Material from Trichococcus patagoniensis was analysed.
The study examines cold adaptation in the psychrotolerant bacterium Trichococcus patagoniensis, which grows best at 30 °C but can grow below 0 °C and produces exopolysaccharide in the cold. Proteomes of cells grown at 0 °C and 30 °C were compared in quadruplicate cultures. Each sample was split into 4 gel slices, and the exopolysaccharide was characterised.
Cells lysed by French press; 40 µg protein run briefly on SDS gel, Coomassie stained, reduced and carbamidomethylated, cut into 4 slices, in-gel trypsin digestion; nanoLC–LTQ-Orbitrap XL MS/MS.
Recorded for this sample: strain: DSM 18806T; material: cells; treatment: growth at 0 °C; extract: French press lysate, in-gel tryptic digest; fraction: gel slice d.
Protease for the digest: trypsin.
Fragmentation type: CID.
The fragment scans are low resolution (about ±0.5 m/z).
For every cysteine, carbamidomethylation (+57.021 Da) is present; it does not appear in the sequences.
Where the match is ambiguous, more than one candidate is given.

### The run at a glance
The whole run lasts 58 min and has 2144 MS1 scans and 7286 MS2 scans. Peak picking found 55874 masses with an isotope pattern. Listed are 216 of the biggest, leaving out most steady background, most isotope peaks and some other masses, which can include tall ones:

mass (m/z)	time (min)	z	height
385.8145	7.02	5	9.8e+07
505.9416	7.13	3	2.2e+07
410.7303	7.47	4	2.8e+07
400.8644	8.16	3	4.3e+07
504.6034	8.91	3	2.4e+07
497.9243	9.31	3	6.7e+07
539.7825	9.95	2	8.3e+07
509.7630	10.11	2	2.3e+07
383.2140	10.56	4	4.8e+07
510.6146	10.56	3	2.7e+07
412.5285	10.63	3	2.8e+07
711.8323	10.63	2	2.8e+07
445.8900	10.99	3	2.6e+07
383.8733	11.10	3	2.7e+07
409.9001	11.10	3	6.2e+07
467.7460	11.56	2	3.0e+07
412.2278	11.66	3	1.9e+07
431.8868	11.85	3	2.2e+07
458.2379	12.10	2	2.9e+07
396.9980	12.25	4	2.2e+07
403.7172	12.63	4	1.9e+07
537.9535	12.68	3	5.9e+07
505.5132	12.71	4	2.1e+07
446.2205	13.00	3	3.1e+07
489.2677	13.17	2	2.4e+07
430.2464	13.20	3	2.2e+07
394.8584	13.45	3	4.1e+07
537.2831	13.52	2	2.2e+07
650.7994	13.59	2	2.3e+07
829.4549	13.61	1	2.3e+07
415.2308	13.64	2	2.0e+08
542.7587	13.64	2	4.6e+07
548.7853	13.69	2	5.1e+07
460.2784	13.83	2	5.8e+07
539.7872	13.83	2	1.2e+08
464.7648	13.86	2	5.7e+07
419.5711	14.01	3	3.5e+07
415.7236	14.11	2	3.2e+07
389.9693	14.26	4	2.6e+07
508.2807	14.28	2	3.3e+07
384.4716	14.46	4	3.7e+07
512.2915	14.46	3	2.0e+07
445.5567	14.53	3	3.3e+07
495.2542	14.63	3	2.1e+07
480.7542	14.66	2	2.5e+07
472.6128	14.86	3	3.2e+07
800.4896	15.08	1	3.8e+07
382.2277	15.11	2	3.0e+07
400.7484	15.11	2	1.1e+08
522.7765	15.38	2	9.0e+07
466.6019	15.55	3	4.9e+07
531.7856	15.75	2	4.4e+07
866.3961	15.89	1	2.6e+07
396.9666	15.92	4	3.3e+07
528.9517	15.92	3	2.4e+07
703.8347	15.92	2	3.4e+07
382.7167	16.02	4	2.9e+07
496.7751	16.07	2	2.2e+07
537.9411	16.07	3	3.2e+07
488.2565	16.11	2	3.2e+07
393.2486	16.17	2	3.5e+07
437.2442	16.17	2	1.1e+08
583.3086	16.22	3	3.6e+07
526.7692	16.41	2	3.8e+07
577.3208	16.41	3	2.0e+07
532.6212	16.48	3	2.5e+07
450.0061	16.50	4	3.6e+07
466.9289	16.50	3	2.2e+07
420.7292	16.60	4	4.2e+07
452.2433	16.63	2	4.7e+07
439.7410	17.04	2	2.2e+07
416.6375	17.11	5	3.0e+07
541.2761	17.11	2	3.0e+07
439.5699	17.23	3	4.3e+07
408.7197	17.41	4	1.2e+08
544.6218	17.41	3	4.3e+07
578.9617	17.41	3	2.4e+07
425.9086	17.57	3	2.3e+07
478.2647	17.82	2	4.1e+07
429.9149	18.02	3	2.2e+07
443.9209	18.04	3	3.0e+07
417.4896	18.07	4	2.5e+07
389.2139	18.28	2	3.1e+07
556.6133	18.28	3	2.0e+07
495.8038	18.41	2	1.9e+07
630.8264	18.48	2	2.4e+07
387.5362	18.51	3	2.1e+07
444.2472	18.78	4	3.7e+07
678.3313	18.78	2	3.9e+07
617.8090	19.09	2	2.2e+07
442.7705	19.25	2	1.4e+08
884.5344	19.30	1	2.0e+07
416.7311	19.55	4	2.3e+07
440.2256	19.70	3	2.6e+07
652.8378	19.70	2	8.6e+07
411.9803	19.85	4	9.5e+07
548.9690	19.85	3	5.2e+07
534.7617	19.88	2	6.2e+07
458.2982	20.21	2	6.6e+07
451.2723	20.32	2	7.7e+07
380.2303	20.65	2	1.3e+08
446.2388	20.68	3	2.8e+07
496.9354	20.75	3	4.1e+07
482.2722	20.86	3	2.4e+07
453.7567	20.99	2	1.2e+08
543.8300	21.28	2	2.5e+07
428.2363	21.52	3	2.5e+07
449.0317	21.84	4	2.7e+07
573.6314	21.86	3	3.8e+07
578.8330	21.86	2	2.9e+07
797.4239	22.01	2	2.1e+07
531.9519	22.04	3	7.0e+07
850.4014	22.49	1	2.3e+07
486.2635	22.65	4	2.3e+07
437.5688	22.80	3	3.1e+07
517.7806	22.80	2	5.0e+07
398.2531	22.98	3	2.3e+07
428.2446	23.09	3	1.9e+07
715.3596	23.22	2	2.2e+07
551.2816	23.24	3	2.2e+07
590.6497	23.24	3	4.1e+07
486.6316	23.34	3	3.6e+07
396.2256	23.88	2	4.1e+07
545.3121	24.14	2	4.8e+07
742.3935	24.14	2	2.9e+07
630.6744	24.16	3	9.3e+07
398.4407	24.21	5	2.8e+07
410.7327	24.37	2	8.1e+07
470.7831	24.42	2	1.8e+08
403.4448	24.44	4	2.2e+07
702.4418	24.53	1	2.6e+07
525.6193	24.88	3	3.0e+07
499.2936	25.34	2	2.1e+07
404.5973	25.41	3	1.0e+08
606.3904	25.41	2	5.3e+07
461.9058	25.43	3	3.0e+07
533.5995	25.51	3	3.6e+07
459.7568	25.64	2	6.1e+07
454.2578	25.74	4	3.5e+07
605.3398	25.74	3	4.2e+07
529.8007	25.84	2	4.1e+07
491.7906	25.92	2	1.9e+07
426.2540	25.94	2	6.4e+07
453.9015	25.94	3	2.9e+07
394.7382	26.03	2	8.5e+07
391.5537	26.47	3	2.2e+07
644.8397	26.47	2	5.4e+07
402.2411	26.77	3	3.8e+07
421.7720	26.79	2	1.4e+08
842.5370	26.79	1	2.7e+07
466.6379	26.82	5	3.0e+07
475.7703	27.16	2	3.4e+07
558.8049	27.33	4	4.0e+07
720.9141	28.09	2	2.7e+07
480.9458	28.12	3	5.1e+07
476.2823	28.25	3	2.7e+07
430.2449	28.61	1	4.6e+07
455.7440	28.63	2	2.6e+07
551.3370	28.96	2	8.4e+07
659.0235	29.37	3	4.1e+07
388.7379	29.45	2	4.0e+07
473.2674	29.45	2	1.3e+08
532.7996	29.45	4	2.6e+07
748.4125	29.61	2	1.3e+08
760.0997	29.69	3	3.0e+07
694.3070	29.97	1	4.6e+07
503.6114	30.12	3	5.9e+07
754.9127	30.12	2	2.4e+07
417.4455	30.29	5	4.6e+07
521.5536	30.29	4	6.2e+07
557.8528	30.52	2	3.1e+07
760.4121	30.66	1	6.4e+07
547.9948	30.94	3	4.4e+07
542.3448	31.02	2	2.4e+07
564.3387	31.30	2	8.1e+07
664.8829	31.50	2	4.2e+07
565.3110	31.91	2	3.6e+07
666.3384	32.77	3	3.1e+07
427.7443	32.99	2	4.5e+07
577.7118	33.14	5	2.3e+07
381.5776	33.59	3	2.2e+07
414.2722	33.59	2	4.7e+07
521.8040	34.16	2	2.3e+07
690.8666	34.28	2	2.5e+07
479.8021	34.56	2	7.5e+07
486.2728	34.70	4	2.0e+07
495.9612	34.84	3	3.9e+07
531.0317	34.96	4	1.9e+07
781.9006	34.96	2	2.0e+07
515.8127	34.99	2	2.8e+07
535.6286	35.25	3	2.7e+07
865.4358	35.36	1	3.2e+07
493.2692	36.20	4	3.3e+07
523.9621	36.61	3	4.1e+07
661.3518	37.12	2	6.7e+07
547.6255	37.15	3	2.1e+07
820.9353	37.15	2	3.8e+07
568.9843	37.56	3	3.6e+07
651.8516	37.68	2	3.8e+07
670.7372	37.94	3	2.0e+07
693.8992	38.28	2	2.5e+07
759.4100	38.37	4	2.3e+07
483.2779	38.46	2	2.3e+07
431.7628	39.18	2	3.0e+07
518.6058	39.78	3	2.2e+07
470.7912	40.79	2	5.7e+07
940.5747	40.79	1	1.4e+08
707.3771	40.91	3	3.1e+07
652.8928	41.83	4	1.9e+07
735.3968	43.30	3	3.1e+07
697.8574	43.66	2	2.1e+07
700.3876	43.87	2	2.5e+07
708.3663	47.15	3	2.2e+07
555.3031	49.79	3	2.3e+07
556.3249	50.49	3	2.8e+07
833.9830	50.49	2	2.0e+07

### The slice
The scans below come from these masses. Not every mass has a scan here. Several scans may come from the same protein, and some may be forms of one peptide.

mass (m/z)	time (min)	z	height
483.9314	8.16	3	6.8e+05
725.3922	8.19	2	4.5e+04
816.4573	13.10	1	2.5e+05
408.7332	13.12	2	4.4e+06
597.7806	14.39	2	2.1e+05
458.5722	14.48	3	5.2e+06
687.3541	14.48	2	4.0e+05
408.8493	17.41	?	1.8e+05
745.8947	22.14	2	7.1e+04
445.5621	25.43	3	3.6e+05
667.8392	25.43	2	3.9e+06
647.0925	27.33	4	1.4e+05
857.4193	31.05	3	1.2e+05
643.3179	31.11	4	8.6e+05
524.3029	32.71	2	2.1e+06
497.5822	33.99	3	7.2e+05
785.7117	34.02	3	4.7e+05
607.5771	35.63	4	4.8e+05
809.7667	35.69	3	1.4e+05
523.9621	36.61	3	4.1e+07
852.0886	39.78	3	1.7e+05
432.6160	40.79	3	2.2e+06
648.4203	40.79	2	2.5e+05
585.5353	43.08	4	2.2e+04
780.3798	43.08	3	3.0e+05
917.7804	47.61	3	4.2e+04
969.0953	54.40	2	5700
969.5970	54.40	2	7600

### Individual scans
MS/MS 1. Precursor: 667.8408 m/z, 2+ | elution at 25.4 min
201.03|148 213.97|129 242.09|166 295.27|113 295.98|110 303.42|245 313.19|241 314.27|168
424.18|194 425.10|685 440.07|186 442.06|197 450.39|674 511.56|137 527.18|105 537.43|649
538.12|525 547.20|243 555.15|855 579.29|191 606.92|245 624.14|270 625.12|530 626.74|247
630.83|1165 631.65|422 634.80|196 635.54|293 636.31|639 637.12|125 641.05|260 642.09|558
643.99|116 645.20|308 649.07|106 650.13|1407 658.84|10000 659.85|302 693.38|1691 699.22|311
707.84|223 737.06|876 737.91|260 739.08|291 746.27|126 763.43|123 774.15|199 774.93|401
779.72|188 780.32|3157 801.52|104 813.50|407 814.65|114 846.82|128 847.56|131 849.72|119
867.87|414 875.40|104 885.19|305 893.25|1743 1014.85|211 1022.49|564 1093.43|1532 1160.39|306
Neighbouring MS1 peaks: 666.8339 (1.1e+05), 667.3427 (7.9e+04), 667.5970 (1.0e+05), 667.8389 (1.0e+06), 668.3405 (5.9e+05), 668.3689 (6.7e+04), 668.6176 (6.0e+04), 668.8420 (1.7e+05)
Suggested sequence: QIAELSGGEFQR
Match confidence: 99%
Explained peaks:
201.03|148[?] 213.97|129[?] 242.09|166[?] 295.27|113[?] 295.98|110[?] 303.42|245[?] 313.19|241[b_3] 314.27|168[?]
424.18|194[?] 425.10|685[b_4-NH3] 440.07|186[?] 442.06|197[?] 450.39|674[?] 511.56|137[?] 527.18|105[?] 537.43|649[?]
538.12|525[?] 547.20|243[y_10++] 555.15|855[b_5] 579.29|191[?] 606.92|245[?] 624.14|270[b_6-H2O] 625.12|530[b_6-NH3] 626.74|247[?]
630.83|1165[?] 631.65|422[?] 634.80|196[?] 635.54|293[?] 636.31|639[y_5] 637.12|125[y_5 iso1] 641.05|260[?] 642.09|558[b_6]
643.99|116[?] 645.20|308[?] 649.07|106[?] 650.13|1407[?] 658.84|10000[prec-H2O++] 659.85|302[?] 693.38|1691[y_6] 699.22|311[b_7]
707.84|223[?] 737.06|876[?] 737.91|260[?] 739.08|291[?] 746.27|126[?] 763.43|123[?] 774.15|199[?] 774.93|401[?]
779.72|188[?] 780.32|3157[y_7] 801.52|104[?] 813.50|407[?] 814.65|114[?] 846.82|128[?] 847.56|131[?] 849.72|119[?]
867.87|414[?] 875.40|104[?] 885.19|305[b_9] 893.25|1743[y_8] 1014.85|211[?] 1022.49|564[y_9] 1093.43|1532[y_10] 1160.39|306[b_11]

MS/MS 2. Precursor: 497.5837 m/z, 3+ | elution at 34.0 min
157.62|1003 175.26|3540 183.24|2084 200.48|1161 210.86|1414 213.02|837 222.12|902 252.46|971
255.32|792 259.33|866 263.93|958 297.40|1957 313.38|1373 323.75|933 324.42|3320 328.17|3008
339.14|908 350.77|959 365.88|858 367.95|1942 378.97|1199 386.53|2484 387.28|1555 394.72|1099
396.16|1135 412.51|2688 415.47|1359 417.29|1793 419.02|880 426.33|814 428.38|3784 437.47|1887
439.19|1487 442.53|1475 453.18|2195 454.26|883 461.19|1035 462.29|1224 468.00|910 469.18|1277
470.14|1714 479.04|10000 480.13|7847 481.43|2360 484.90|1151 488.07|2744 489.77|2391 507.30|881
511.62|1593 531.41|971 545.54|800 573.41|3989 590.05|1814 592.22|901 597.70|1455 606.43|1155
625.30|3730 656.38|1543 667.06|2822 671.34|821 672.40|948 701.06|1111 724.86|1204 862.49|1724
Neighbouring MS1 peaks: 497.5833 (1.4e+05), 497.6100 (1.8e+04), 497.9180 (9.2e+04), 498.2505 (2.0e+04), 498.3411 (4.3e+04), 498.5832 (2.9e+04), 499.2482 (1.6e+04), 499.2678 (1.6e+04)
Suggested sequence: no reliable match

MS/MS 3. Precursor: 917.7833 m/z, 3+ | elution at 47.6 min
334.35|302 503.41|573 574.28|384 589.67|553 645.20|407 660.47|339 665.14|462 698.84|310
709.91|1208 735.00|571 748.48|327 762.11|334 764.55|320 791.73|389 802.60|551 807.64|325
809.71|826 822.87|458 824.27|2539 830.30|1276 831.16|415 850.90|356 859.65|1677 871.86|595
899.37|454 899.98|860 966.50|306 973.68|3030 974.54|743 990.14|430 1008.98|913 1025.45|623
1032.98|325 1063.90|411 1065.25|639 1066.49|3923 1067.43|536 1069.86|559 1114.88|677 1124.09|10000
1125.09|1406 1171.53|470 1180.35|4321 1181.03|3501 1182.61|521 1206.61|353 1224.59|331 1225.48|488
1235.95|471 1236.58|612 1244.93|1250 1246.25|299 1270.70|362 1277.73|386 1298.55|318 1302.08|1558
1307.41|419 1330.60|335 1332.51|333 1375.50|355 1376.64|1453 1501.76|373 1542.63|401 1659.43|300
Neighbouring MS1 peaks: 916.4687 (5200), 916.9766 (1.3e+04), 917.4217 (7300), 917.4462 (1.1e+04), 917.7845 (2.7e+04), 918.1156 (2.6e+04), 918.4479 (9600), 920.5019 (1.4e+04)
Suggested sequence: FDQLDDAEVVSLLQGMNVKEGKADE via the M+1 peak
Match confidence: 98%
Explained peaks:
334.35|302[?] 503.41|573[?] 574.28|384[?] 589.67|553[?] 645.20|407[?] 660.47|339[?] 665.14|462[?] 698.84|310[?]
709.91|1208[y_13++] 735.00|571[?] 748.48|327[?] 762.11|334[?] 764.55|320[?] 791.73|389[?] 802.60|551[?] 807.64|325[?]
809.71|826[y_15++] 822.87|458[?] 824.27|2539[y_23-H2O+++ or b_23-H2O+++] 830.30|1276[y_23+++ or b_23+++] 831.16|415[?] 850.90|356[?] 859.65|1677[y_16++] 871.86|595[?]
899.37|454[?] 899.98|860[y_17-H2O++] 966.50|306[?] 973.68|3030[y_18++] 974.54|743[?] 990.14|430[?] 1008.98|913[y_19++] 1025.45|623[?]
1032.98|325[?] 1063.90|411[?] 1065.25|639[?] 1066.49|3923[y_20++] 1067.43|536[?] 1069.86|559[?] 1114.88|677[?] 1124.09|10000[y_21++]
1125.09|1406[?] 1171.53|470[?] 1180.35|4321[y_22++] 1181.03|3501[?] 1182.61|521[?] 1206.61|353[?] 1224.59|331[?] 1225.48|488[?]
1235.95|471[?] 1236.58|612[?] 1244.93|1250[y_23++ or b_23++] 1246.25|299[?] 1270.70|362[?] 1277.73|386[?] 1298.55|318[?] 1302.08|1558[y_24++ or b_24++]
1307.41|419[?] 1330.60|335[?] 1332.51|333[b_12] 1375.50|355[?] 1376.64|1453[?] 1501.76|373[?] 1542.63|401[?] 1659.43|300[?]

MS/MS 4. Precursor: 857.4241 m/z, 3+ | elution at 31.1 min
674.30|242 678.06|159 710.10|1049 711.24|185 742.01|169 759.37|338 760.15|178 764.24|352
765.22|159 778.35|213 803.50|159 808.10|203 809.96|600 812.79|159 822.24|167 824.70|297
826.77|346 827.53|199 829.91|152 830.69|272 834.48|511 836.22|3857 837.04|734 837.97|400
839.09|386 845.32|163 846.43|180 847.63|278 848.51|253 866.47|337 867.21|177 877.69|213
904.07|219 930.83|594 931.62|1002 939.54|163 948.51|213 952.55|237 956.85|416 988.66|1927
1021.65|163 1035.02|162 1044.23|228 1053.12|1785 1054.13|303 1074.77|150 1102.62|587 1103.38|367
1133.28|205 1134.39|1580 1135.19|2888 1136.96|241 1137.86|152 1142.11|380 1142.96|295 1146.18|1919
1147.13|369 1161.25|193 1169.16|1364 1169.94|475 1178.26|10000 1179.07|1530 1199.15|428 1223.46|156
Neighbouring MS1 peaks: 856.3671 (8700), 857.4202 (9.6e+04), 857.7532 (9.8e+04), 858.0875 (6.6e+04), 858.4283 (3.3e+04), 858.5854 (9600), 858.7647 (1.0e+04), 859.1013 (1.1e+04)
Suggested sequence: SKSYEDELTVARENALAEM(+15.99)EIR
Match confidence: 99%
Explained peaks:
674.30|242[y_11++] 678.06|159[?] 710.10|1049[b_6] 711.24|185[b_6 iso1] 742.01|169[?] 759.37|338[y_13++] 760.15|178[?] 764.24|352[y_6]
765.22|159[y_6 iso1] 778.35|213[?] 803.50|159[?] 808.10|203[?] 809.96|600[y_14++] 812.79|159[?] 822.24|167[?] 824.70|297[?]
826.77|346[?] 827.53|199[?] 829.91|152[?] 830.69|272[?] 834.48|511[?] 836.22|3857[?] 837.04|734[?] 837.97|400[?]
839.09|386[?] 845.32|163[?] 846.43|180[?] 847.63|278[?] 848.51|253[?] 866.47|337[y_15++] 867.21|177[?] 877.69|213[?]
904.07|219[?] 930.83|594[?] 931.62|1002[?] 939.54|163[?] 948.51|213[?] 952.55|237[?] 956.85|416[?] 988.66|1927[y_17++]
1021.65|163[?] 1035.02|162[?] 1044.23|228[?] 1053.12|1785[y_18++ or b_9] 1054.13|303[?] 1074.77|150[?] 1102.62|587[?] 1103.38|367[?]
1133.28|205[?] 1134.39|1580[y_19++ or b_10-H2O] 1135.19|2888[b_10-NH3] 1136.96|241[?] 1137.86|152[?] 1142.11|380[?] 1142.96|295[?] 1146.18|1919[?]
1147.13|369[?] 1161.25|193[?] 1169.16|1364[y_20-H2O++] 1169.94|475[?] 1178.26|10000[y_20++] 1179.07|1530[?] 1199.15|428[?] 1223.46|156[?]

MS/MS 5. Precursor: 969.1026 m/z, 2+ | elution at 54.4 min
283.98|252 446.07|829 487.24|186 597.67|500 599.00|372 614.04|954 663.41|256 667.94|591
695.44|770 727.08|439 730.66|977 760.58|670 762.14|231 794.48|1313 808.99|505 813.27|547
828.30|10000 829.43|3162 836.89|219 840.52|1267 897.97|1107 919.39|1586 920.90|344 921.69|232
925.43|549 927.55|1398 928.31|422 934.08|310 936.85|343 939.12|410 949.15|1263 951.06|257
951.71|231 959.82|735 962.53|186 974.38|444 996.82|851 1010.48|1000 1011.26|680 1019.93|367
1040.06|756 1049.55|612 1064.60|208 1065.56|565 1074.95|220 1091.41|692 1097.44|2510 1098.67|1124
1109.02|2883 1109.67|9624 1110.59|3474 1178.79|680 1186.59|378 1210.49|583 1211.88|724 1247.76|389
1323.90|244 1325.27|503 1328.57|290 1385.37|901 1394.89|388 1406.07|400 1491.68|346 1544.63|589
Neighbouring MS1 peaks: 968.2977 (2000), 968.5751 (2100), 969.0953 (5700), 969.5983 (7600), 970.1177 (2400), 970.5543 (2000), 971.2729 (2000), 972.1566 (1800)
Suggested sequence: STLLKAILGLVPPTTGSIR
Match confidence: 99%
Explained peaks:
283.98|252[b_3-H2O] 446.07|829[?] 487.24|186[?] 597.67|500[?] 599.00|372[?] 614.04|954[b_6] 663.41|256[?] 667.94|591[?]
695.44|770[?] 727.08|439[?] 730.66|977[?] 760.58|670[?] 762.14|231[?] 794.48|1313[?] 808.99|505[?] 813.27|547[?]
828.30|10000[y_8] 829.43|3162[y_8 iso1] 836.89|219[?] 840.52|1267[b_8] 897.97|1107[?] 919.39|1586[?] 920.90|344[?] 921.69|232[?]
925.43|549[?] 927.55|1398[y_9] 928.31|422[?] 934.08|310[?] 936.85|343[?] 939.12|410[?] 949.15|1263[?] 951.06|257[?]
951.71|231[?] 959.82|735[?] 962.53|186[?] 974.38|444[?] 996.82|851[?] 1010.48|1000[b_10] 1011.26|680[?] 1019.93|367[?]
1040.06|756[?] 1049.55|612[?] 1064.60|208[?] 1065.56|565[?] 1074.95|220[?] 1091.41|692[?] 1097.44|2510[y_11] 1098.67|1124[?]
1109.02|2883[?] 1109.67|9624[b_11] 1110.59|3474[b_11 iso1] 1178.79|680[a_12] 1186.59|378[?] 1210.49|583[y_12] 1211.88|724[?] 1247.76|389[?]
1323.90|244[y_13] 1325.27|503[?] 1328.57|290[?] 1385.37|901[?] 1394.89|388[y_14] 1406.07|400[?] 1491.68|346[?] 1544.63|589[?]

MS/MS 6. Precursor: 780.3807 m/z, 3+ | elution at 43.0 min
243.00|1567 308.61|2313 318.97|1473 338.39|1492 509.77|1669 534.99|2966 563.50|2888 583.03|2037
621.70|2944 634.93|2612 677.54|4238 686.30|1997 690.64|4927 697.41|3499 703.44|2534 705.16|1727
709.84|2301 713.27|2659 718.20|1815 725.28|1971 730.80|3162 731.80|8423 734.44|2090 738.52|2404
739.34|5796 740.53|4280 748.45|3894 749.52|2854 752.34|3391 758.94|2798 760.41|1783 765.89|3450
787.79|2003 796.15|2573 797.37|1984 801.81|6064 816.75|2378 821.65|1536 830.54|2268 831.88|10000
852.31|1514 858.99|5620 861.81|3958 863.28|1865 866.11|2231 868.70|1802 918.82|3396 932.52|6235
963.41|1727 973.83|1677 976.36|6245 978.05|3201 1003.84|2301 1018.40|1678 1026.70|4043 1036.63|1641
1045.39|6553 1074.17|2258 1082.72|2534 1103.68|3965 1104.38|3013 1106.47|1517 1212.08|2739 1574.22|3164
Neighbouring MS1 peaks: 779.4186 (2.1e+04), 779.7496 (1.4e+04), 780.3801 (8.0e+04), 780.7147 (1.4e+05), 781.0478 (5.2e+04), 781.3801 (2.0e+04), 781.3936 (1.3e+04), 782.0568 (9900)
Suggested sequence: SYEDELTVARENALAEMEIR
Match confidence: 90%
Explained peaks:
243.00|1567[?] 308.61|2313[?] 318.97|1473[?] 338.39|1492[?] 509.77|1669[?] 534.99|2966[?] 563.50|2888[?] 583.03|2037[b_10++]
621.70|2944[?] 634.93|2612[?] 677.54|4238[y_5] 686.30|1997[?] 690.64|4927[?] 697.41|3499[y_18+++] 703.44|2534[?] 705.16|1727[?]
709.84|2301[?] 713.27|2659[?] 718.20|1815[?] 725.28|1971[?] 730.80|3162[?] 731.80|8423[?] 734.44|2090[?] 738.52|2404[?]
739.34|5796[?] 740.53|4280[?] 748.45|3894[y_6] 749.52|2854[?] 752.34|3391[?] 758.94|2798[?] 760.41|1783[?] 765.89|3450[?]
787.79|2003[?] 796.15|2573[?] 797.37|1984[?] 801.81|6064[y_14++] 816.75|2378[?] 821.65|1536[?] 830.54|2268[?] 831.88|10000[b_15++]
852.31|1514[?] 858.99|5620[?] 861.81|3958[y_7] 863.28|1865[?] 866.11|2231[?] 868.70|1802[?] 918.82|3396[?] 932.52|6235[y_8]
963.41|1727[?] 973.83|1677[?] 976.36|6245[?] 978.05|3201[?] 1003.84|2301[?] 1018.40|1678[?] 1026.70|4043[b_18++] 1036.63|1641[?]
1045.39|6553[y_18++] 1074.17|2258[b_19-H2O++] 1082.72|2534[?] 1103.68|3965[?] 1104.38|3013[?] 1106.47|1517[?] 1212.08|2739[?] 1574.22|3164[?]

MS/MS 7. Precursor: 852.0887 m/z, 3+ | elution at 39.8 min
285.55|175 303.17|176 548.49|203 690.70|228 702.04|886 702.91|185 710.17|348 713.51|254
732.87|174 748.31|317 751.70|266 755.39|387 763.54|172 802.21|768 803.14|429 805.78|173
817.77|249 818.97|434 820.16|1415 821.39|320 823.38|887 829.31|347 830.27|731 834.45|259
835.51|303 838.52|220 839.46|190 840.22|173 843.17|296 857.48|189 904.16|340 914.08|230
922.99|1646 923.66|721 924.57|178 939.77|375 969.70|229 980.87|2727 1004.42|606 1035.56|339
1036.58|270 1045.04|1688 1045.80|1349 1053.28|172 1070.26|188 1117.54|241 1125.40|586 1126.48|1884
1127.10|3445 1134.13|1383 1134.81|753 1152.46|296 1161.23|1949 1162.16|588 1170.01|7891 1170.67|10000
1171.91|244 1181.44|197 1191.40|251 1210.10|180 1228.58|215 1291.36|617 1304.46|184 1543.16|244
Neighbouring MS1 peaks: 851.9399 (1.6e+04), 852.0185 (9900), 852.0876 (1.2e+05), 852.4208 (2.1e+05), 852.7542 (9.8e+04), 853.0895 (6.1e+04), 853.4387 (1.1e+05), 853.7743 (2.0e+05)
Relative to scan 4, the neutral mass is about 16.01 Da lighter. Recurring here: scan 4's b_6. Shifted by that mass, divided by the ion's charge: scan 4's y_6 to 748.31, y_14++ to 802.21, y_17++ to 980.87, y_20++ to 1170.01.
Suggested sequence: SKSYEDELTVARENALAEMEIR
Match confidence: 99%
Explained peaks:
285.55|175[?] 303.17|176[b_3] 548.49|203[?] 690.70|228[?] 702.04|886[y_12++] 702.91|185[?] 710.17|348[b_6] 713.51|254[?]
732.87|174[?] 748.31|317[y_6] 751.70|266[?] 755.39|387[?] 763.54|172[?] 802.21|768[y_14++] 803.14|429[?] 805.78|173[?]
817.77|249[?] 818.97|434[?] 820.16|1415[?] 821.39|320[?] 823.38|887[y_21+++] 829.31|347[?] 830.27|731[?] 834.45|259[?]
835.51|303[?] 838.52|220[b_15-H2O++] 839.46|190[?] 840.22|173[?] 843.17|296[?] 857.48|189[?] 904.16|340[b_16++] 914.08|230[y_16-H2O++]
922.99|1646[y_16++] 923.66|721[?] 924.57|178[?] 939.77|375[b_17++] 969.70|229[?] 980.87|2727[y_17++] 1004.42|606[?] 1035.56|339[b_9-H2O]
1036.58|270[b_9-H2O iso1] 1045.04|1688[y_18++] 1045.80|1349[?] 1053.28|172[?] 1070.26|188[?] 1117.54|241[y_19-H2O++] 1125.40|586[?] 1126.48|1884[y_19++]
1127.10|3445[?] 1134.13|1383[b_20++] 1134.81|753[?] 1152.46|296[b_10] 1161.23|1949[y_20-H2O++] 1162.16|588[?] 1170.01|7891[y_20++] 1170.67|10000[?]
1171.91|244[?] 1181.44|197[?] 1191.40|251[?] 1210.10|180[?] 1228.58|215[?] 1291.36|617[?] 1304.46|184[?] 1543.16|244[?]

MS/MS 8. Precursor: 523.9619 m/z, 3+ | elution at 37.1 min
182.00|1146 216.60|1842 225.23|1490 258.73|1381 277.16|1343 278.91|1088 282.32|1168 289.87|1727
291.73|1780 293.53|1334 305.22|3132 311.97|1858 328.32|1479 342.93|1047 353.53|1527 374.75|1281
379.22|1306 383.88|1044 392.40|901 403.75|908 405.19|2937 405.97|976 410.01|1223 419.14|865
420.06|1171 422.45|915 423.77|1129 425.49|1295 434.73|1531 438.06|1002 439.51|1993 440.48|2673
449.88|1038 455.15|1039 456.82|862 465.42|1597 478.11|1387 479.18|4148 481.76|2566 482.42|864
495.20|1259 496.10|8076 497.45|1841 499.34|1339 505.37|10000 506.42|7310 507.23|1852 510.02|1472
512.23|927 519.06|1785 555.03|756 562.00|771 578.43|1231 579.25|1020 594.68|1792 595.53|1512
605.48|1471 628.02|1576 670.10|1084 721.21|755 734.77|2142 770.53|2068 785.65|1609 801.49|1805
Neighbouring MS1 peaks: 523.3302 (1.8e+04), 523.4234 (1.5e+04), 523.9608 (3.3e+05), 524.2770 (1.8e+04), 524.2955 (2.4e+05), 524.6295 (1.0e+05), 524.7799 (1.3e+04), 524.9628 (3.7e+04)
Suggested sequence: no confident match

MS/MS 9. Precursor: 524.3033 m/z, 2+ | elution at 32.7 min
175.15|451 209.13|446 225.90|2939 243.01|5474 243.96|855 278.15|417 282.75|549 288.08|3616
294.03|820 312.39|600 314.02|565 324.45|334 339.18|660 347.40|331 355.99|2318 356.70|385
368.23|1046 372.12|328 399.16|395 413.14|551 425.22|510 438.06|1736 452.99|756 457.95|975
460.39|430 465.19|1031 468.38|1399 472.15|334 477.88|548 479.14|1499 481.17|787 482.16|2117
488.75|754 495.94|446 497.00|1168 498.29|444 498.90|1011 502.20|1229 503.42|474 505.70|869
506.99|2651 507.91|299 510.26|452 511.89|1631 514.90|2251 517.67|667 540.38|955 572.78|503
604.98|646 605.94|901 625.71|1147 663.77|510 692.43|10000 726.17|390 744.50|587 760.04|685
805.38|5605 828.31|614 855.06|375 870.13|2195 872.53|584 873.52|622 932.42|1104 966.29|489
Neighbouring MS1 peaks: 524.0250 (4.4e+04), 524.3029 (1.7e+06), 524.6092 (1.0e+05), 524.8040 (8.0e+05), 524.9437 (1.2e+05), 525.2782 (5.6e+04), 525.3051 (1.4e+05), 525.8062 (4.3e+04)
Suggested sequence: NQIYQLLR
Match confidence: 85%
Explained peaks:
175.15|451[y_1] 209.13|446[?] 225.90|2939[b_2-NH3] 243.01|5474[b_2] 243.96|855[?] 278.15|417[?] 282.75|549[?] 288.08|3616[y_2]
294.03|820[?] 312.39|600[?] 314.02|565[?] 324.45|334[?] 339.18|660[b_3-NH3] 347.40|331[?] 355.99|2318[b_3] 356.70|385[?]
368.23|1046[?] 372.12|328[?] 399.16|395[?] 413.14|551[?] 425.22|510[?] 438.06|1736[?] 452.99|756[?] 457.95|975[?]
460.39|430[?] 465.19|1031[?] 468.38|1399[?] 472.15|334[?] 477.88|548[?] 479.14|1499[?] 481.17|787[?] 482.16|2117[?]
488.75|754[?] 495.94|446[?] 497.00|1168[?] 498.29|444[?] 498.90|1011[?] 502.20|1229[b_4-NH3] 503.42|474[?] 505.70|869[?]
506.99|2651[?] 507.91|299[?] 510.26|452[?] 511.89|1631[?] 514.90|2251[?] 517.67|667[?] 540.38|955[?] 572.78|503[?]
604.98|646[?] 605.94|901[?] 625.71|1147[?] 663.77|510[?] 692.43|10000[y_5] 726.17|390[?] 744.50|587[?] 760.04|685[?]
805.38|5605[y_6] 828.31|614[?] 855.06|375[?] 870.13|2195[?] 872.53|584[?] 873.52|622[b_7] 932.42|1104[?] 966.29|489[?]

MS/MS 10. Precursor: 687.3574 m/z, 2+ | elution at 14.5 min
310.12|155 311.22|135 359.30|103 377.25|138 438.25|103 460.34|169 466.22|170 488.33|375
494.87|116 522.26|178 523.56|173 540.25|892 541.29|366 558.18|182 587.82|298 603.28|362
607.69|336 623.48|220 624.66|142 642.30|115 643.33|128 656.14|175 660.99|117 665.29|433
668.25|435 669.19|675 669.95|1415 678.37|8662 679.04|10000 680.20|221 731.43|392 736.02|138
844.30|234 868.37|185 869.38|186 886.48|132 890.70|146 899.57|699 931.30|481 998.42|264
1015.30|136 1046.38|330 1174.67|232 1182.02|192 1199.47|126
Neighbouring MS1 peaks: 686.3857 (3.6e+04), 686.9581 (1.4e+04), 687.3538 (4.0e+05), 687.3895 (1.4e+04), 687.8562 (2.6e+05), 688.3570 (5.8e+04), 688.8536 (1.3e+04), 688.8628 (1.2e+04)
Suggested sequence: QAQDSIKDEAIR
Match confidence: 99%
Explained peaks:
310.12|155[?] 311.22|135[?] 359.30|103[?] 377.25|138[?] 438.25|103[?] 460.34|169[?] 466.22|170[?] 488.33|375[y_4]
494.87|116[?] 522.26|178[?] 523.56|173[?] 540.25|892[?] 541.29|366[?] 558.18|182[?] 587.82|298[y_10++] 603.28|362[y_5]
607.69|336[?] 623.48|220[y_11++] 624.66|142[?] 642.30|115[?] 643.33|128[?] 656.14|175[?] 660.99|117[?] 665.29|433[?]
668.25|435[?] 669.19|675[?] 669.95|1415[?] 678.37|8662[prec-H2O++] 679.04|10000[?] 680.20|221[?] 731.43|392[y_6] 736.02|138[?]
844.30|234[y_7] 868.37|185[?] 869.38|186[?] 886.48|132[?] 890.70|146[?] 899.57|699[?] 931.30|481[y_8] 998.42|264[b_9-NH3]
1015.30|136[?] 1046.38|330[y_9] 1174.67|232[y_10] 1182.02|192[?] 1199.47|126[?]

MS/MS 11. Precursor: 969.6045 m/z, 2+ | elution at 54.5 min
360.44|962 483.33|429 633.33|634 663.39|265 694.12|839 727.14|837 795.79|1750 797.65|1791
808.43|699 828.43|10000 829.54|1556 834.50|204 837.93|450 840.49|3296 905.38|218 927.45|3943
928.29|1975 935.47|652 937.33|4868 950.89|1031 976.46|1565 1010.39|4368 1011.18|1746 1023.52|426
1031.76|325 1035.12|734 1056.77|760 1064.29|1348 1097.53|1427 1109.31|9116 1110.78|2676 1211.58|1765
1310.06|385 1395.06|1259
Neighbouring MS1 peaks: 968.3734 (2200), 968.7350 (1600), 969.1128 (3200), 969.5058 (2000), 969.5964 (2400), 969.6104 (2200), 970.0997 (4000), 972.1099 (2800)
Suggested sequence: STLLKAILGLVPPTTGSIR via the M+1 peak
Match confidence: 85%
Explained peaks:
360.44|962[?] 483.33|429[?] 633.33|634[?] 663.39|265[?] 694.12|839[?] 727.14|837[b_7] 795.79|1750[?] 797.65|1791[?]
808.43|699[?] 828.43|10000[y_8] 829.54|1556[y_8 iso1] 834.50|204[?] 837.93|450[?] 840.49|3296[b_8] 905.38|218[?] 927.45|3943[y_9]
928.29|1975[y_9 iso1] 935.47|652[?] 937.33|4868[?] 950.89|1031[?] 976.46|1565[?] 1010.39|4368[b_10] 1011.18|1746[?] 1023.52|426[y_10-NH3]
1031.76|325[?] 1035.12|734[?] 1056.77|760[?] 1064.29|1348[?] 1097.53|1427[y_11] 1109.31|9116[?] 1110.78|2676[?] 1211.58|1765[?]
1310.06|385[?] 1395.06|1259[y_14]

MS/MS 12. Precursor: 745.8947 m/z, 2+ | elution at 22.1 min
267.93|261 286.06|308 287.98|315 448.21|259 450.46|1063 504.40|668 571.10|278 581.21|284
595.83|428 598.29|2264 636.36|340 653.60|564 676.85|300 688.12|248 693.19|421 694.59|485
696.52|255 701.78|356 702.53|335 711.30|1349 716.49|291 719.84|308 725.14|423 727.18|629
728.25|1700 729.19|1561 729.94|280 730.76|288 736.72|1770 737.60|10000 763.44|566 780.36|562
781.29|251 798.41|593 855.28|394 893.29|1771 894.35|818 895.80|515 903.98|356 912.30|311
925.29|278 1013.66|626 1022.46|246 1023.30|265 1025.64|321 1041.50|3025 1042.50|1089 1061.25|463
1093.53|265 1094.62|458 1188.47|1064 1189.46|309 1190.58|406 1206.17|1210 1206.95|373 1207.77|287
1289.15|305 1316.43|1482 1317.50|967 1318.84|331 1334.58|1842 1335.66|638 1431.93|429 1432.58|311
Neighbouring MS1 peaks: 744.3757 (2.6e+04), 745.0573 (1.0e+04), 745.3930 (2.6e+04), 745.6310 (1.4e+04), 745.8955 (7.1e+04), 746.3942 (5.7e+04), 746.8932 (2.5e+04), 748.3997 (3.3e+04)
Against scan 1, the neutral mass is about 156.11 Da heavier. Shared peaks include that scan's y_5, y_8, y_9 and y_10. Shifted by that mass: that scan's b_5 to 711.30 (b_6 here), b_6 to 798.41 (b_7 here), b_7 to 855.28 (b_8 here), b_9 to 1041.50 (b_10 here), b_11 to 1316.43 (b_12 here).
Suggested sequence: RQIAELSGGEFQR
Match confidence: 99%
Explained peaks:
267.93|261[b_2-NH3] 286.06|308[y_2-NH3] 287.98|315[?] 448.21|259[?] 450.46|1063[y_3] 504.40|668[?] 571.10|278[?] 581.21|284[b_5-NH3]
595.83|428[?] 598.29|2264[b_5] 636.36|340[y_5] 653.60|564[?] 676.85|300[?] 688.12|248[?] 693.19|421[?] 694.59|485[?]
696.52|255[?] 701.78|356[?] 702.53|335[?] 711.30|1349[b_6] 716.49|291[?] 719.84|308[?] 725.14|423[?] 727.18|629[?]
728.25|1700[?] 729.19|1561[?] 729.94|280[?] 730.76|288[?] 736.72|1770[prec-H2O++] 737.60|10000[prec-NH3++] 763.44|566[?] 780.36|562[?]
781.29|251[?] 798.41|593[b_7] 855.28|394[b_8] 893.29|1771[y_8] 894.35|818[?] 895.80|515[?] 903.98|356[?] 912.30|311[b_9]
925.29|278[?] 1013.66|626[?] 1022.46|246[y_9] 1023.30|265[b_10-H2O] 1025.64|321[?] 1041.50|3025[b_10] 1042.50|1089[b_10 iso1] 1061.25|463[?]
1093.53|265[y_10] 1094.62|458[?] 1188.47|1064[b_11] 1189.46|309[?] 1190.58|406[?] 1206.17|1210[?] 1206.95|373[?] 1207.77|287[?]
1289.15|305[?] 1316.43|1482[b_12] 1317.50|967[b_12 iso1] 1318.84|331[?] 1334.58|1842[y_12] 1335.66|638[y_12 iso1] 1431.93|429[?] 1432.58|311[?]

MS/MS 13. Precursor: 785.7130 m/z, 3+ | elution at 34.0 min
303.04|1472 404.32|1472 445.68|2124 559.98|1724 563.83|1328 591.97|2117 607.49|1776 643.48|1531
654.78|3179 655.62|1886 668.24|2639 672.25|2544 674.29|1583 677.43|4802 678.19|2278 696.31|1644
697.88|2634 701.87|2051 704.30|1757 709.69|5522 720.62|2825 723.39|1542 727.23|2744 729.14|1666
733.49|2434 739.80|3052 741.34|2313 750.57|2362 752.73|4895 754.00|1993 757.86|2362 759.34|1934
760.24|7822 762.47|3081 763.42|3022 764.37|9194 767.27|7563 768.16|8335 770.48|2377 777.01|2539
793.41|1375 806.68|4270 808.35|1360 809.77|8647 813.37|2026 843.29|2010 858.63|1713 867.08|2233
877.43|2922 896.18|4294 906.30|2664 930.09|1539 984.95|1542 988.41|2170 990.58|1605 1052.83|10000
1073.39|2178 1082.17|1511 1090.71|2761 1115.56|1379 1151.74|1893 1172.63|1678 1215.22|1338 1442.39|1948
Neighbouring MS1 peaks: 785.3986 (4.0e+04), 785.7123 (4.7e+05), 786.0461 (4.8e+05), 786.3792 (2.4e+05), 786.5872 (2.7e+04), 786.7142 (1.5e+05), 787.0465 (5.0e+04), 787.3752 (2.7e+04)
Against scan 6, the neutral mass is about 16.00 Da heavier. Moved by the same mass, divided by the ion's charge: that scan's y_6 to 764.37, y_7 to 877.43, y_14++ to 809.77.
Suggested sequence: SYEDELTVARENALAEM(+15.99)EIR
Match confidence: 99%
Explained peaks:
303.04|1472[?] 404.32|1472[?] 445.68|2124[?] 559.98|1724[?] 563.83|1328[?] 591.97|2117[?] 607.49|1776[?] 643.48|1531[?]
654.78|3179[?] 655.62|1886[?] 668.24|2639[?] 672.25|2544[?] 674.29|1583[y_11++] 677.43|4802[?] 678.19|2278[?] 696.31|1644[?]
697.88|2634[?] 701.87|2051[?] 704.30|1757[b_12++] 709.69|5522[y_12++] 720.62|2825[?] 723.39|1542[?] 727.23|2744[?] 729.14|1666[?]
733.49|2434[?] 739.80|3052[b_13++] 741.34|2313[?] 750.57|2362[?] 752.73|4895[?] 754.00|1993[?] 757.86|2362[?] 759.34|1934[y_13++]
760.24|7822[?] 762.47|3081[?] 763.42|3022[?] 764.37|9194[y_6] 767.27|7563[?] 768.16|8335[?] 770.48|2377[?] 777.01|2539[?]
793.41|1375[?] 806.68|4270[?] 808.35|1360[?] 809.77|8647[y_14++] 813.37|2026[?] 843.29|2010[?] 858.63|1713[?] 867.08|2233[?]
877.43|2922[y_7] 896.18|4294[b_16++] 906.30|2664[?] 930.09|1539[?] 984.95|1542[?] 988.41|2170[y_17++] 990.58|1605[?] 1052.83|10000[y_18++]
1073.39|2178[?] 1082.17|1511[b_19-H2O++] 1090.71|2761[?] 1115.56|1379[?] 1151.74|1893[?] 1172.63|1678[?] 1215.22|1338[?] 1442.39|1948[?]

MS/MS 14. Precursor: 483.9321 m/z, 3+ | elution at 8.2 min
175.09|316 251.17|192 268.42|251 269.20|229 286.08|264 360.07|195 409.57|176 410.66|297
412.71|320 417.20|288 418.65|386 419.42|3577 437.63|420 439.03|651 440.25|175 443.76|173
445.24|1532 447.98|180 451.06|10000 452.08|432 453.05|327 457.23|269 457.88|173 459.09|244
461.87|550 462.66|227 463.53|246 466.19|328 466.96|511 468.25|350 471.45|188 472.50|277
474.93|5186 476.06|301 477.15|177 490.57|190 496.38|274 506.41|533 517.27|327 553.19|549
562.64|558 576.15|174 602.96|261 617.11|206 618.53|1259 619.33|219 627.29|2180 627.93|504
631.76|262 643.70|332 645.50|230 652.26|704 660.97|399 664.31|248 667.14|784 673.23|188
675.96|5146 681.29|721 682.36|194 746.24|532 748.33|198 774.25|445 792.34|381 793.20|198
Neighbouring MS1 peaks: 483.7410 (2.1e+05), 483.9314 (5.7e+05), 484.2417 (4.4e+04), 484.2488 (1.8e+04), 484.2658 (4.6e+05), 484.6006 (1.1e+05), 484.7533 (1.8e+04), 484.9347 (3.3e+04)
Suggested sequence: VPELHKNNTGAAAK
Match confidence: 99%
Explained peaks:
175.09|316[?] 251.17|192[?] 268.42|251[?] 269.20|229[?] 286.08|264[?] 360.07|195[?] 409.57|176[?] 410.66|297[?]
412.71|320[?] 417.20|288[y_5] 418.65|386[?] 419.42|3577[?] 437.63|420[?] 439.03|651[?] 440.25|175[?] 443.76|173[?]
445.24|1532[y_13-H2O+++ or y_13-NH3+++] 447.98|180[?] 451.06|10000[y_13+++] 452.08|432[?] 453.05|327[?] 457.23|269[?] 457.88|173[?] 459.09|244[?]
461.87|550[?] 462.66|227[?] 463.53|246[?] 466.19|328[?] 466.96|511[?] 468.25|350[?] 471.45|188[?] 472.50|277[?]
474.93|5186[?] 476.06|301[?] 477.15|177[?] 490.57|190[?] 496.38|274[?] 506.41|533[y_10++] 517.27|327[?] 553.19|549[?]
562.64|558[?] 576.15|174[?] 602.96|261[?] 617.11|206[?] 618.53|1259[y_12-H2O++] 619.33|219[?] 627.29|2180[y_12++] 627.93|504[?]
631.76|262[?] 643.70|332[?] 645.50|230[?] 652.26|704[?] 660.97|399[?] 664.31|248[?] 667.14|784[?] 673.23|188[?]
675.96|5146[y_13++] 681.29|721[?] 682.36|194[?] 746.24|532[y_8] 748.33|198[?] 774.25|445[?] 792.34|381[?] 793.20|198[?]

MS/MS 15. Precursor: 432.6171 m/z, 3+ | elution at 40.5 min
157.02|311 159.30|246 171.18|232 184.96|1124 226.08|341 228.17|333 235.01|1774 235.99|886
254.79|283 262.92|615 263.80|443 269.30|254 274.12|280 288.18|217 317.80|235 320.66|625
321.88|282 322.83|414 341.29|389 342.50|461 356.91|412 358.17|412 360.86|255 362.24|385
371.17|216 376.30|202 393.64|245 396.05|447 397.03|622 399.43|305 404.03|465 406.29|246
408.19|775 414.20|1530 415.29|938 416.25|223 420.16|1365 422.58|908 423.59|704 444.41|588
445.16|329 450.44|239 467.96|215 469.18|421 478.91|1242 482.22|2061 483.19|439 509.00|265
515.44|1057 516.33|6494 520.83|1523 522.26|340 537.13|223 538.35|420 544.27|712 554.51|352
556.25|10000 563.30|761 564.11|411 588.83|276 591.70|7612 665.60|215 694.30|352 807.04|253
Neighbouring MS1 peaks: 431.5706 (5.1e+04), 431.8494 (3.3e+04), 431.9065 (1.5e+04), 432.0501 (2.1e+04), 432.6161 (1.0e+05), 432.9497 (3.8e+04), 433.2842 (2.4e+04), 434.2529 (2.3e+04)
Suggested sequence: LAAPLDLLITKK
Match confidence: 99%
Explained peaks:
157.02|311[?] 159.30|246[?] 171.18|232[?] 184.96|1124[b_2] 226.08|341[?] 228.17|333[a_3] 235.01|1774[?] 235.99|886[?]
254.79|283[?] 262.92|615[?] 263.80|443[?] 269.30|254[?] 274.12|280[?] 288.18|217[?] 317.80|235[?] 320.66|625[?]
321.88|282[?] 322.83|414[?] 341.29|389[?] 342.50|461[?] 356.91|412[?] 358.17|412[?] 360.86|255[?] 362.24|385[?]
371.17|216[?] 376.30|202[y_3] 393.64|245[?] 396.05|447[?] 397.03|622[?] 399.43|305[?] 404.03|465[?] 406.29|246[?]
408.19|775[?] 414.20|1530[?] 415.29|938[?] 416.25|223[?] 420.16|1365[?] 422.58|908[?] 423.59|704[?] 444.41|588[?]
445.16|329[?] 450.44|239[?] 467.96|215[?] 469.18|421[?] 478.91|1242[?] 482.22|2061[?] 483.19|439[?] 509.00|265[?]
515.44|1057[?] 516.33|6494[?] 520.83|1523[y_9++] 522.26|340[?] 537.13|223[?] 538.35|420[?] 544.27|712[?] 554.51|352[?]
556.25|10000[y_10++] 563.30|761[?] 564.11|411[?] 588.83|276[?] 591.70|7612[y_11++] 665.60|215[?] 694.30|352[b_7] 807.04|253[?]

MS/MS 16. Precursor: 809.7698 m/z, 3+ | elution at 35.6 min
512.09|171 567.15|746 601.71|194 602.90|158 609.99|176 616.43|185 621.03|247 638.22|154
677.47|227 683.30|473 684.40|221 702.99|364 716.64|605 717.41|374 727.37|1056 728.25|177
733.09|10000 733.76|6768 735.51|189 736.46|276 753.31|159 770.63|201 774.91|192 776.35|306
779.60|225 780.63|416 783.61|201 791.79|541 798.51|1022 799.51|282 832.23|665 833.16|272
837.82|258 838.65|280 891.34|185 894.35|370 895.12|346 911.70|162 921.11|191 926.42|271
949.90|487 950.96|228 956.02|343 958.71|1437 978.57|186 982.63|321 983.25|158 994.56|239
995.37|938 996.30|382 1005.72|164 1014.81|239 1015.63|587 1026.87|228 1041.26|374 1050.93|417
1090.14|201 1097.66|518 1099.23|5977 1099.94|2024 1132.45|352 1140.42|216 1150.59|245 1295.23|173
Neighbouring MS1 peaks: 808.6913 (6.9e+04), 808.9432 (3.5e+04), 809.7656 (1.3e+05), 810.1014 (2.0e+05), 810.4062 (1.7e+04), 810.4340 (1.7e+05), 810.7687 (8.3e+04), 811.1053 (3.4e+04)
Suggested sequence: TEPALQIDKLSVHYGEEVALSK
Match confidence: 99%
Explained peaks:
512.09|171[?] 567.15|746[?] 601.71|194[?] 602.90|158[?] 609.99|176[?] 616.43|185[?] 621.03|247[?] 638.22|154[?]
677.47|227[?] 683.30|473[?] 684.40|221[?] 702.99|364[?] 716.64|605[?] 717.41|374[?] 727.37|1056[y_20-H2O+++ or y_20-NH3+++] 728.25|177[?]
733.09|10000[y_20+++] 733.76|6768[?] 735.51|189[?] 736.46|276[?] 753.31|159[?] 770.63|201[?] 774.91|192[?] 776.35|306[?]
779.60|225[?] 780.63|416[?] 783.61|201[?] 791.79|541[?] 798.51|1022[b_14++] 799.51|282[?] 832.23|665[y_8] 833.16|272[y_8 iso1]
837.82|258[y_15++] 838.65|280[?] 891.34|185[?] 894.35|370[y_16++] 895.12|346[?] 911.70|162[?] 921.11|191[?] 926.42|271[?]
949.90|487[?] 950.96|228[?] 956.02|343[b_17++] 958.71|1437[y_17++] 978.57|186[?] 982.63|321[?] 983.25|158[?] 994.56|239[?]
995.37|938[y_9] 996.30|382[?] 1005.72|164[?] 1014.81|239[?] 1015.63|587[?] 1026.87|228[?] 1041.26|374[?] 1050.93|417[?]
1090.14|201[?] 1097.66|518[b_20++] 1099.23|5977[y_20++] 1099.94|2024[?] 1132.45|352[y_10] 1140.42|216[?] 1150.59|245[?] 1295.23|173[?]

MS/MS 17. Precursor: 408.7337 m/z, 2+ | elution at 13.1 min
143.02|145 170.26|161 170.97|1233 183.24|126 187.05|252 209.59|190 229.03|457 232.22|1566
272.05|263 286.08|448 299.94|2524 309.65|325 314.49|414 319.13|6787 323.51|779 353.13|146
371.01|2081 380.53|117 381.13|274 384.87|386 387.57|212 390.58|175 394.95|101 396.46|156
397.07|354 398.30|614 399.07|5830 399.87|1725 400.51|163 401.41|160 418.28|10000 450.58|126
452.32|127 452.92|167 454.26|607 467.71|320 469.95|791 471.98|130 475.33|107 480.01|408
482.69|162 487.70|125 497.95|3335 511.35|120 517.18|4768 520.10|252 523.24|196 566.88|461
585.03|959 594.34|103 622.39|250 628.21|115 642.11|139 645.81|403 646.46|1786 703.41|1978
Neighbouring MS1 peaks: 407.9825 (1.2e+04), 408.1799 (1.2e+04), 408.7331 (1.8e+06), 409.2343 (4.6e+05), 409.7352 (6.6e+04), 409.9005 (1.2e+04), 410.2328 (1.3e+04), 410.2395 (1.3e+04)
Suggested sequence: LGEVVSGR
Match confidence: 99%
Explained peaks:
143.02|145[?] 170.26|161[?] 170.97|1233[b_2] 183.24|126[?] 187.05|252[?] 209.59|190[?] 229.03|457[?] 232.22|1566[y_2]
272.05|263[a_3] 286.08|448[?] 299.94|2524[b_3] 309.65|325[?] 314.49|414[?] 319.13|6787[y_3] 323.51|779[?] 353.13|146[?]
371.01|2081[?] 380.53|117[?] 381.13|274[b_4-H2O] 384.87|386[?] 387.57|212[?] 390.58|175[?] 394.95|101[?] 396.46|156[?]
397.07|354[?] 398.30|614[?] 399.07|5830[b_4] 399.87|1725[?] 400.51|163[?] 401.41|160[?] 418.28|10000[y_4] 450.58|126[?]
452.32|127[?] 452.92|167[?] 454.26|607[?] 467.71|320[?] 469.95|791[?] 471.98|130[?] 475.33|107[?] 480.01|408[?]
482.69|162[?] 487.70|125[?] 497.95|3335[b_5] 511.35|120[?] 517.18|4768[y_5] 520.10|252[?] 523.24|196[?] 566.88|461[?]
585.03|959[b_6] 594.34|103[?] 622.39|250[?] 628.21|115[?] 642.11|139[?] 645.81|403[?] 646.46|1786[y_6] 703.41|1978[y_7]

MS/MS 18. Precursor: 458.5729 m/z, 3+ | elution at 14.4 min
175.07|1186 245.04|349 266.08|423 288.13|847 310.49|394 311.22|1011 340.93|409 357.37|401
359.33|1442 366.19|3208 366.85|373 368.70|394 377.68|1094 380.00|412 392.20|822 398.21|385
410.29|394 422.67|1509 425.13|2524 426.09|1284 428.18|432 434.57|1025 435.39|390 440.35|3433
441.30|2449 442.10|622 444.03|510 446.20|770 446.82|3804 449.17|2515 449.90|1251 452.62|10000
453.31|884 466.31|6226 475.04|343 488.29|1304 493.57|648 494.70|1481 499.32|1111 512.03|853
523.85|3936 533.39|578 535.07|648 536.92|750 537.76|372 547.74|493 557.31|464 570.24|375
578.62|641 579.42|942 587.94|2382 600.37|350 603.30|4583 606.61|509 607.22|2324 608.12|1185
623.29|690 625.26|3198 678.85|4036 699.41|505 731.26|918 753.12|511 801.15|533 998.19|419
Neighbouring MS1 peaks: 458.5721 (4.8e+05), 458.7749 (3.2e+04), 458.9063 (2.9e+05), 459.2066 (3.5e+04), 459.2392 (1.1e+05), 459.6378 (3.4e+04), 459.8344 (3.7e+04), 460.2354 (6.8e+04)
Same neutral mass as scan 10, at another charge and at about the same time. Shared peaks include that scan's y_4, y_5, y_6, y_10++ and y_11++.
Suggested sequence: QAQDSIKDEAIR
Match confidence: 99%
Explained peaks:
175.07|1186[y_1] 245.04|349[?] 266.08|423[?] 288.13|847[y_2] 310.49|394[?] 311.22|1011[b_3-NH3 or y_8+++] 340.93|409[?] 357.37|401[?]
359.33|1442[y_3] 366.19|3208[y_6++] 366.85|373[?] 368.70|394[?] 377.68|1094[b_7-NH3++ or b_7-H2O++] 380.00|412[?] 392.20|822[?] 398.21|385[?]
410.29|394[?] 422.67|1509[y_7++] 425.13|2524[b_4-H2O] 426.09|1284[?] 428.18|432[?] 434.57|1025[?] 435.39|390[?] 440.35|3433[?]
441.30|2449[?] 442.10|622[?] 444.03|510[?] 446.20|770[?] 446.82|3804[?] 449.17|2515[?] 449.90|1251[?] 452.62|10000[prec-H2O+++]
453.31|884[?] 466.31|6226[y_8++] 475.04|343[?] 488.29|1304[y_4] 493.57|648[?] 494.70|1481[?] 499.32|1111[b_9-H2O++] 512.03|853[?]
523.85|3936[y_9++] 533.39|578[?] 535.07|648[?] 536.92|750[?] 537.76|372[?] 547.74|493[?] 557.31|464[?] 570.24|375[?]
578.62|641[?] 579.42|942[?] 587.94|2382[y_10++] 600.37|350[b_11++] 603.30|4583[y_5] 606.61|509[?] 607.22|2324[?] 608.12|1185[?]
623.29|690[y_11++] 625.26|3198[b_6-H2O] 678.85|4036[?] 699.41|505[?] 731.26|918[y_6] 753.12|511[?] 801.15|533[?] 998.19|419[?]

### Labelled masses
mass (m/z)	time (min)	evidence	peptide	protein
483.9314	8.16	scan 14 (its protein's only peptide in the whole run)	VPELHKNNTGAAAK	Glycine zipper family protein (A0A2T5IMX6) (rests on one peptide)
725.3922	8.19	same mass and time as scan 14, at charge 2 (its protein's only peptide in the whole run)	VPELHKNNTGAAAK	Glycine zipper family protein (A0A2T5IMX6) (rests on one peptide)
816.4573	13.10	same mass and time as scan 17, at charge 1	LGEVVSGR	S1 motif domain-containing protein (A0A2T5ILI3)
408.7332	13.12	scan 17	LGEVVSGR	S1 motif domain-containing protein (A0A2T5ILI3)
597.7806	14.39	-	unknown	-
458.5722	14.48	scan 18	QAQDSIKDEAIR	rpsB
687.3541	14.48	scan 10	QAQDSIKDEAIR	rpsB
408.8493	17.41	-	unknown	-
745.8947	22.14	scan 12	RQIAELSGGEFQR	Zinc transport system ATP-binding protein (A0A2T5IQ06)
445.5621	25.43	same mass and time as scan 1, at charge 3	QIAELSGGEFQR	Zinc transport system ATP-binding protein (A0A2T5IQ06)
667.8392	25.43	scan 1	QIAELSGGEFQR	Zinc transport system ATP-binding protein (A0A2T5IQ06)
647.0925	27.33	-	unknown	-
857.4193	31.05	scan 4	SKSYEDELTVARENALAEM(+15.99)EIR	UPF0145 protein C8U37_1214 (A0A2T5ICS8)
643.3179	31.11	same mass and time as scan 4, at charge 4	SKSYEDELTVARENALAEM(+15.99)EIR	UPF0145 protein C8U37_1214 (A0A2T5ICS8)
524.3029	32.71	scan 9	NQIYQLLR	Zinc transport system ATP-binding protein (A0A2T5IQ06)
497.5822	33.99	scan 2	unknown	-
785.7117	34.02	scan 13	SYEDELTVARENALAEM(+15.99)EIR	UPF0145 protein C8U37_1214 (A0A2T5ICS8)
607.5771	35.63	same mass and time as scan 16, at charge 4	TEPALQIDKLSVHYGEEVALSK	Zinc transport system ATP-binding protein (A0A2T5IQ06)
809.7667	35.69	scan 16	TEPALQIDKLSVHYGEEVALSK	Zinc transport system ATP-binding protein (A0A2T5IQ06)
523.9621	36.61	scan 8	unknown	-
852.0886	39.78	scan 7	SKSYEDELTVARENALAEMEIR	UPF0145 protein C8U37_1214 (A0A2T5ICS8)
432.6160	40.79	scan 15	LAAPLDLLITKK	Putative phosphoribosyltransferase (A0A2T5IMQ7)
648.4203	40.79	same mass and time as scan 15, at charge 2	LAAPLDLLITKK	Putative phosphoribosyltransferase (A0A2T5IMQ7)
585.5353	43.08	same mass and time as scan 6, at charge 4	SYEDELTVARENALAEMEIR	UPF0145 protein C8U37_1214 (A0A2T5ICS8)
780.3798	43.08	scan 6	SYEDELTVARENALAEMEIR	UPF0145 protein C8U37_1214 (A0A2T5ICS8)
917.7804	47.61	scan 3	FDQLDDAEVVSLLQGMNVKEGKADE via the M+1 peak	Putative phosphoribosyltransferase (A0A2T5IMQ7)
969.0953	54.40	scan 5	STLLKAILGLVPPTTGSIR	Zinc transport system ATP-binding protein (A0A2T5IQ06)
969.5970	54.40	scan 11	STLLKAILGLVPPTTGSIR via the M+1 peak	Zinc transport system ATP-binding protein (A0A2T5IQ06)

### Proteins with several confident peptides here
- Scans 1, 5, 9, 11, 12 and 16: 5 peptides of Zinc transport system ATP-binding protein (C8U37_10215, A0A2T5IQ06). These scans cover residues 2-23, 45-63, 135-147 and 176-183 of its 257 residues.
- Scans 3 and 15: 2 peptides of Putative phosphoribosyltransferase (C8U37_1052, A0A2T5IMQ7). These scans cover residues 45-56 and 193-217 of its 217 residues.
- Scans 4, 6, 7 and 13: 2 peptides of UPF0145 protein C8U37_1214 (C8U37_1214, A0A2T5ICS8). These scans cover residues 47-68 of its 113 residues.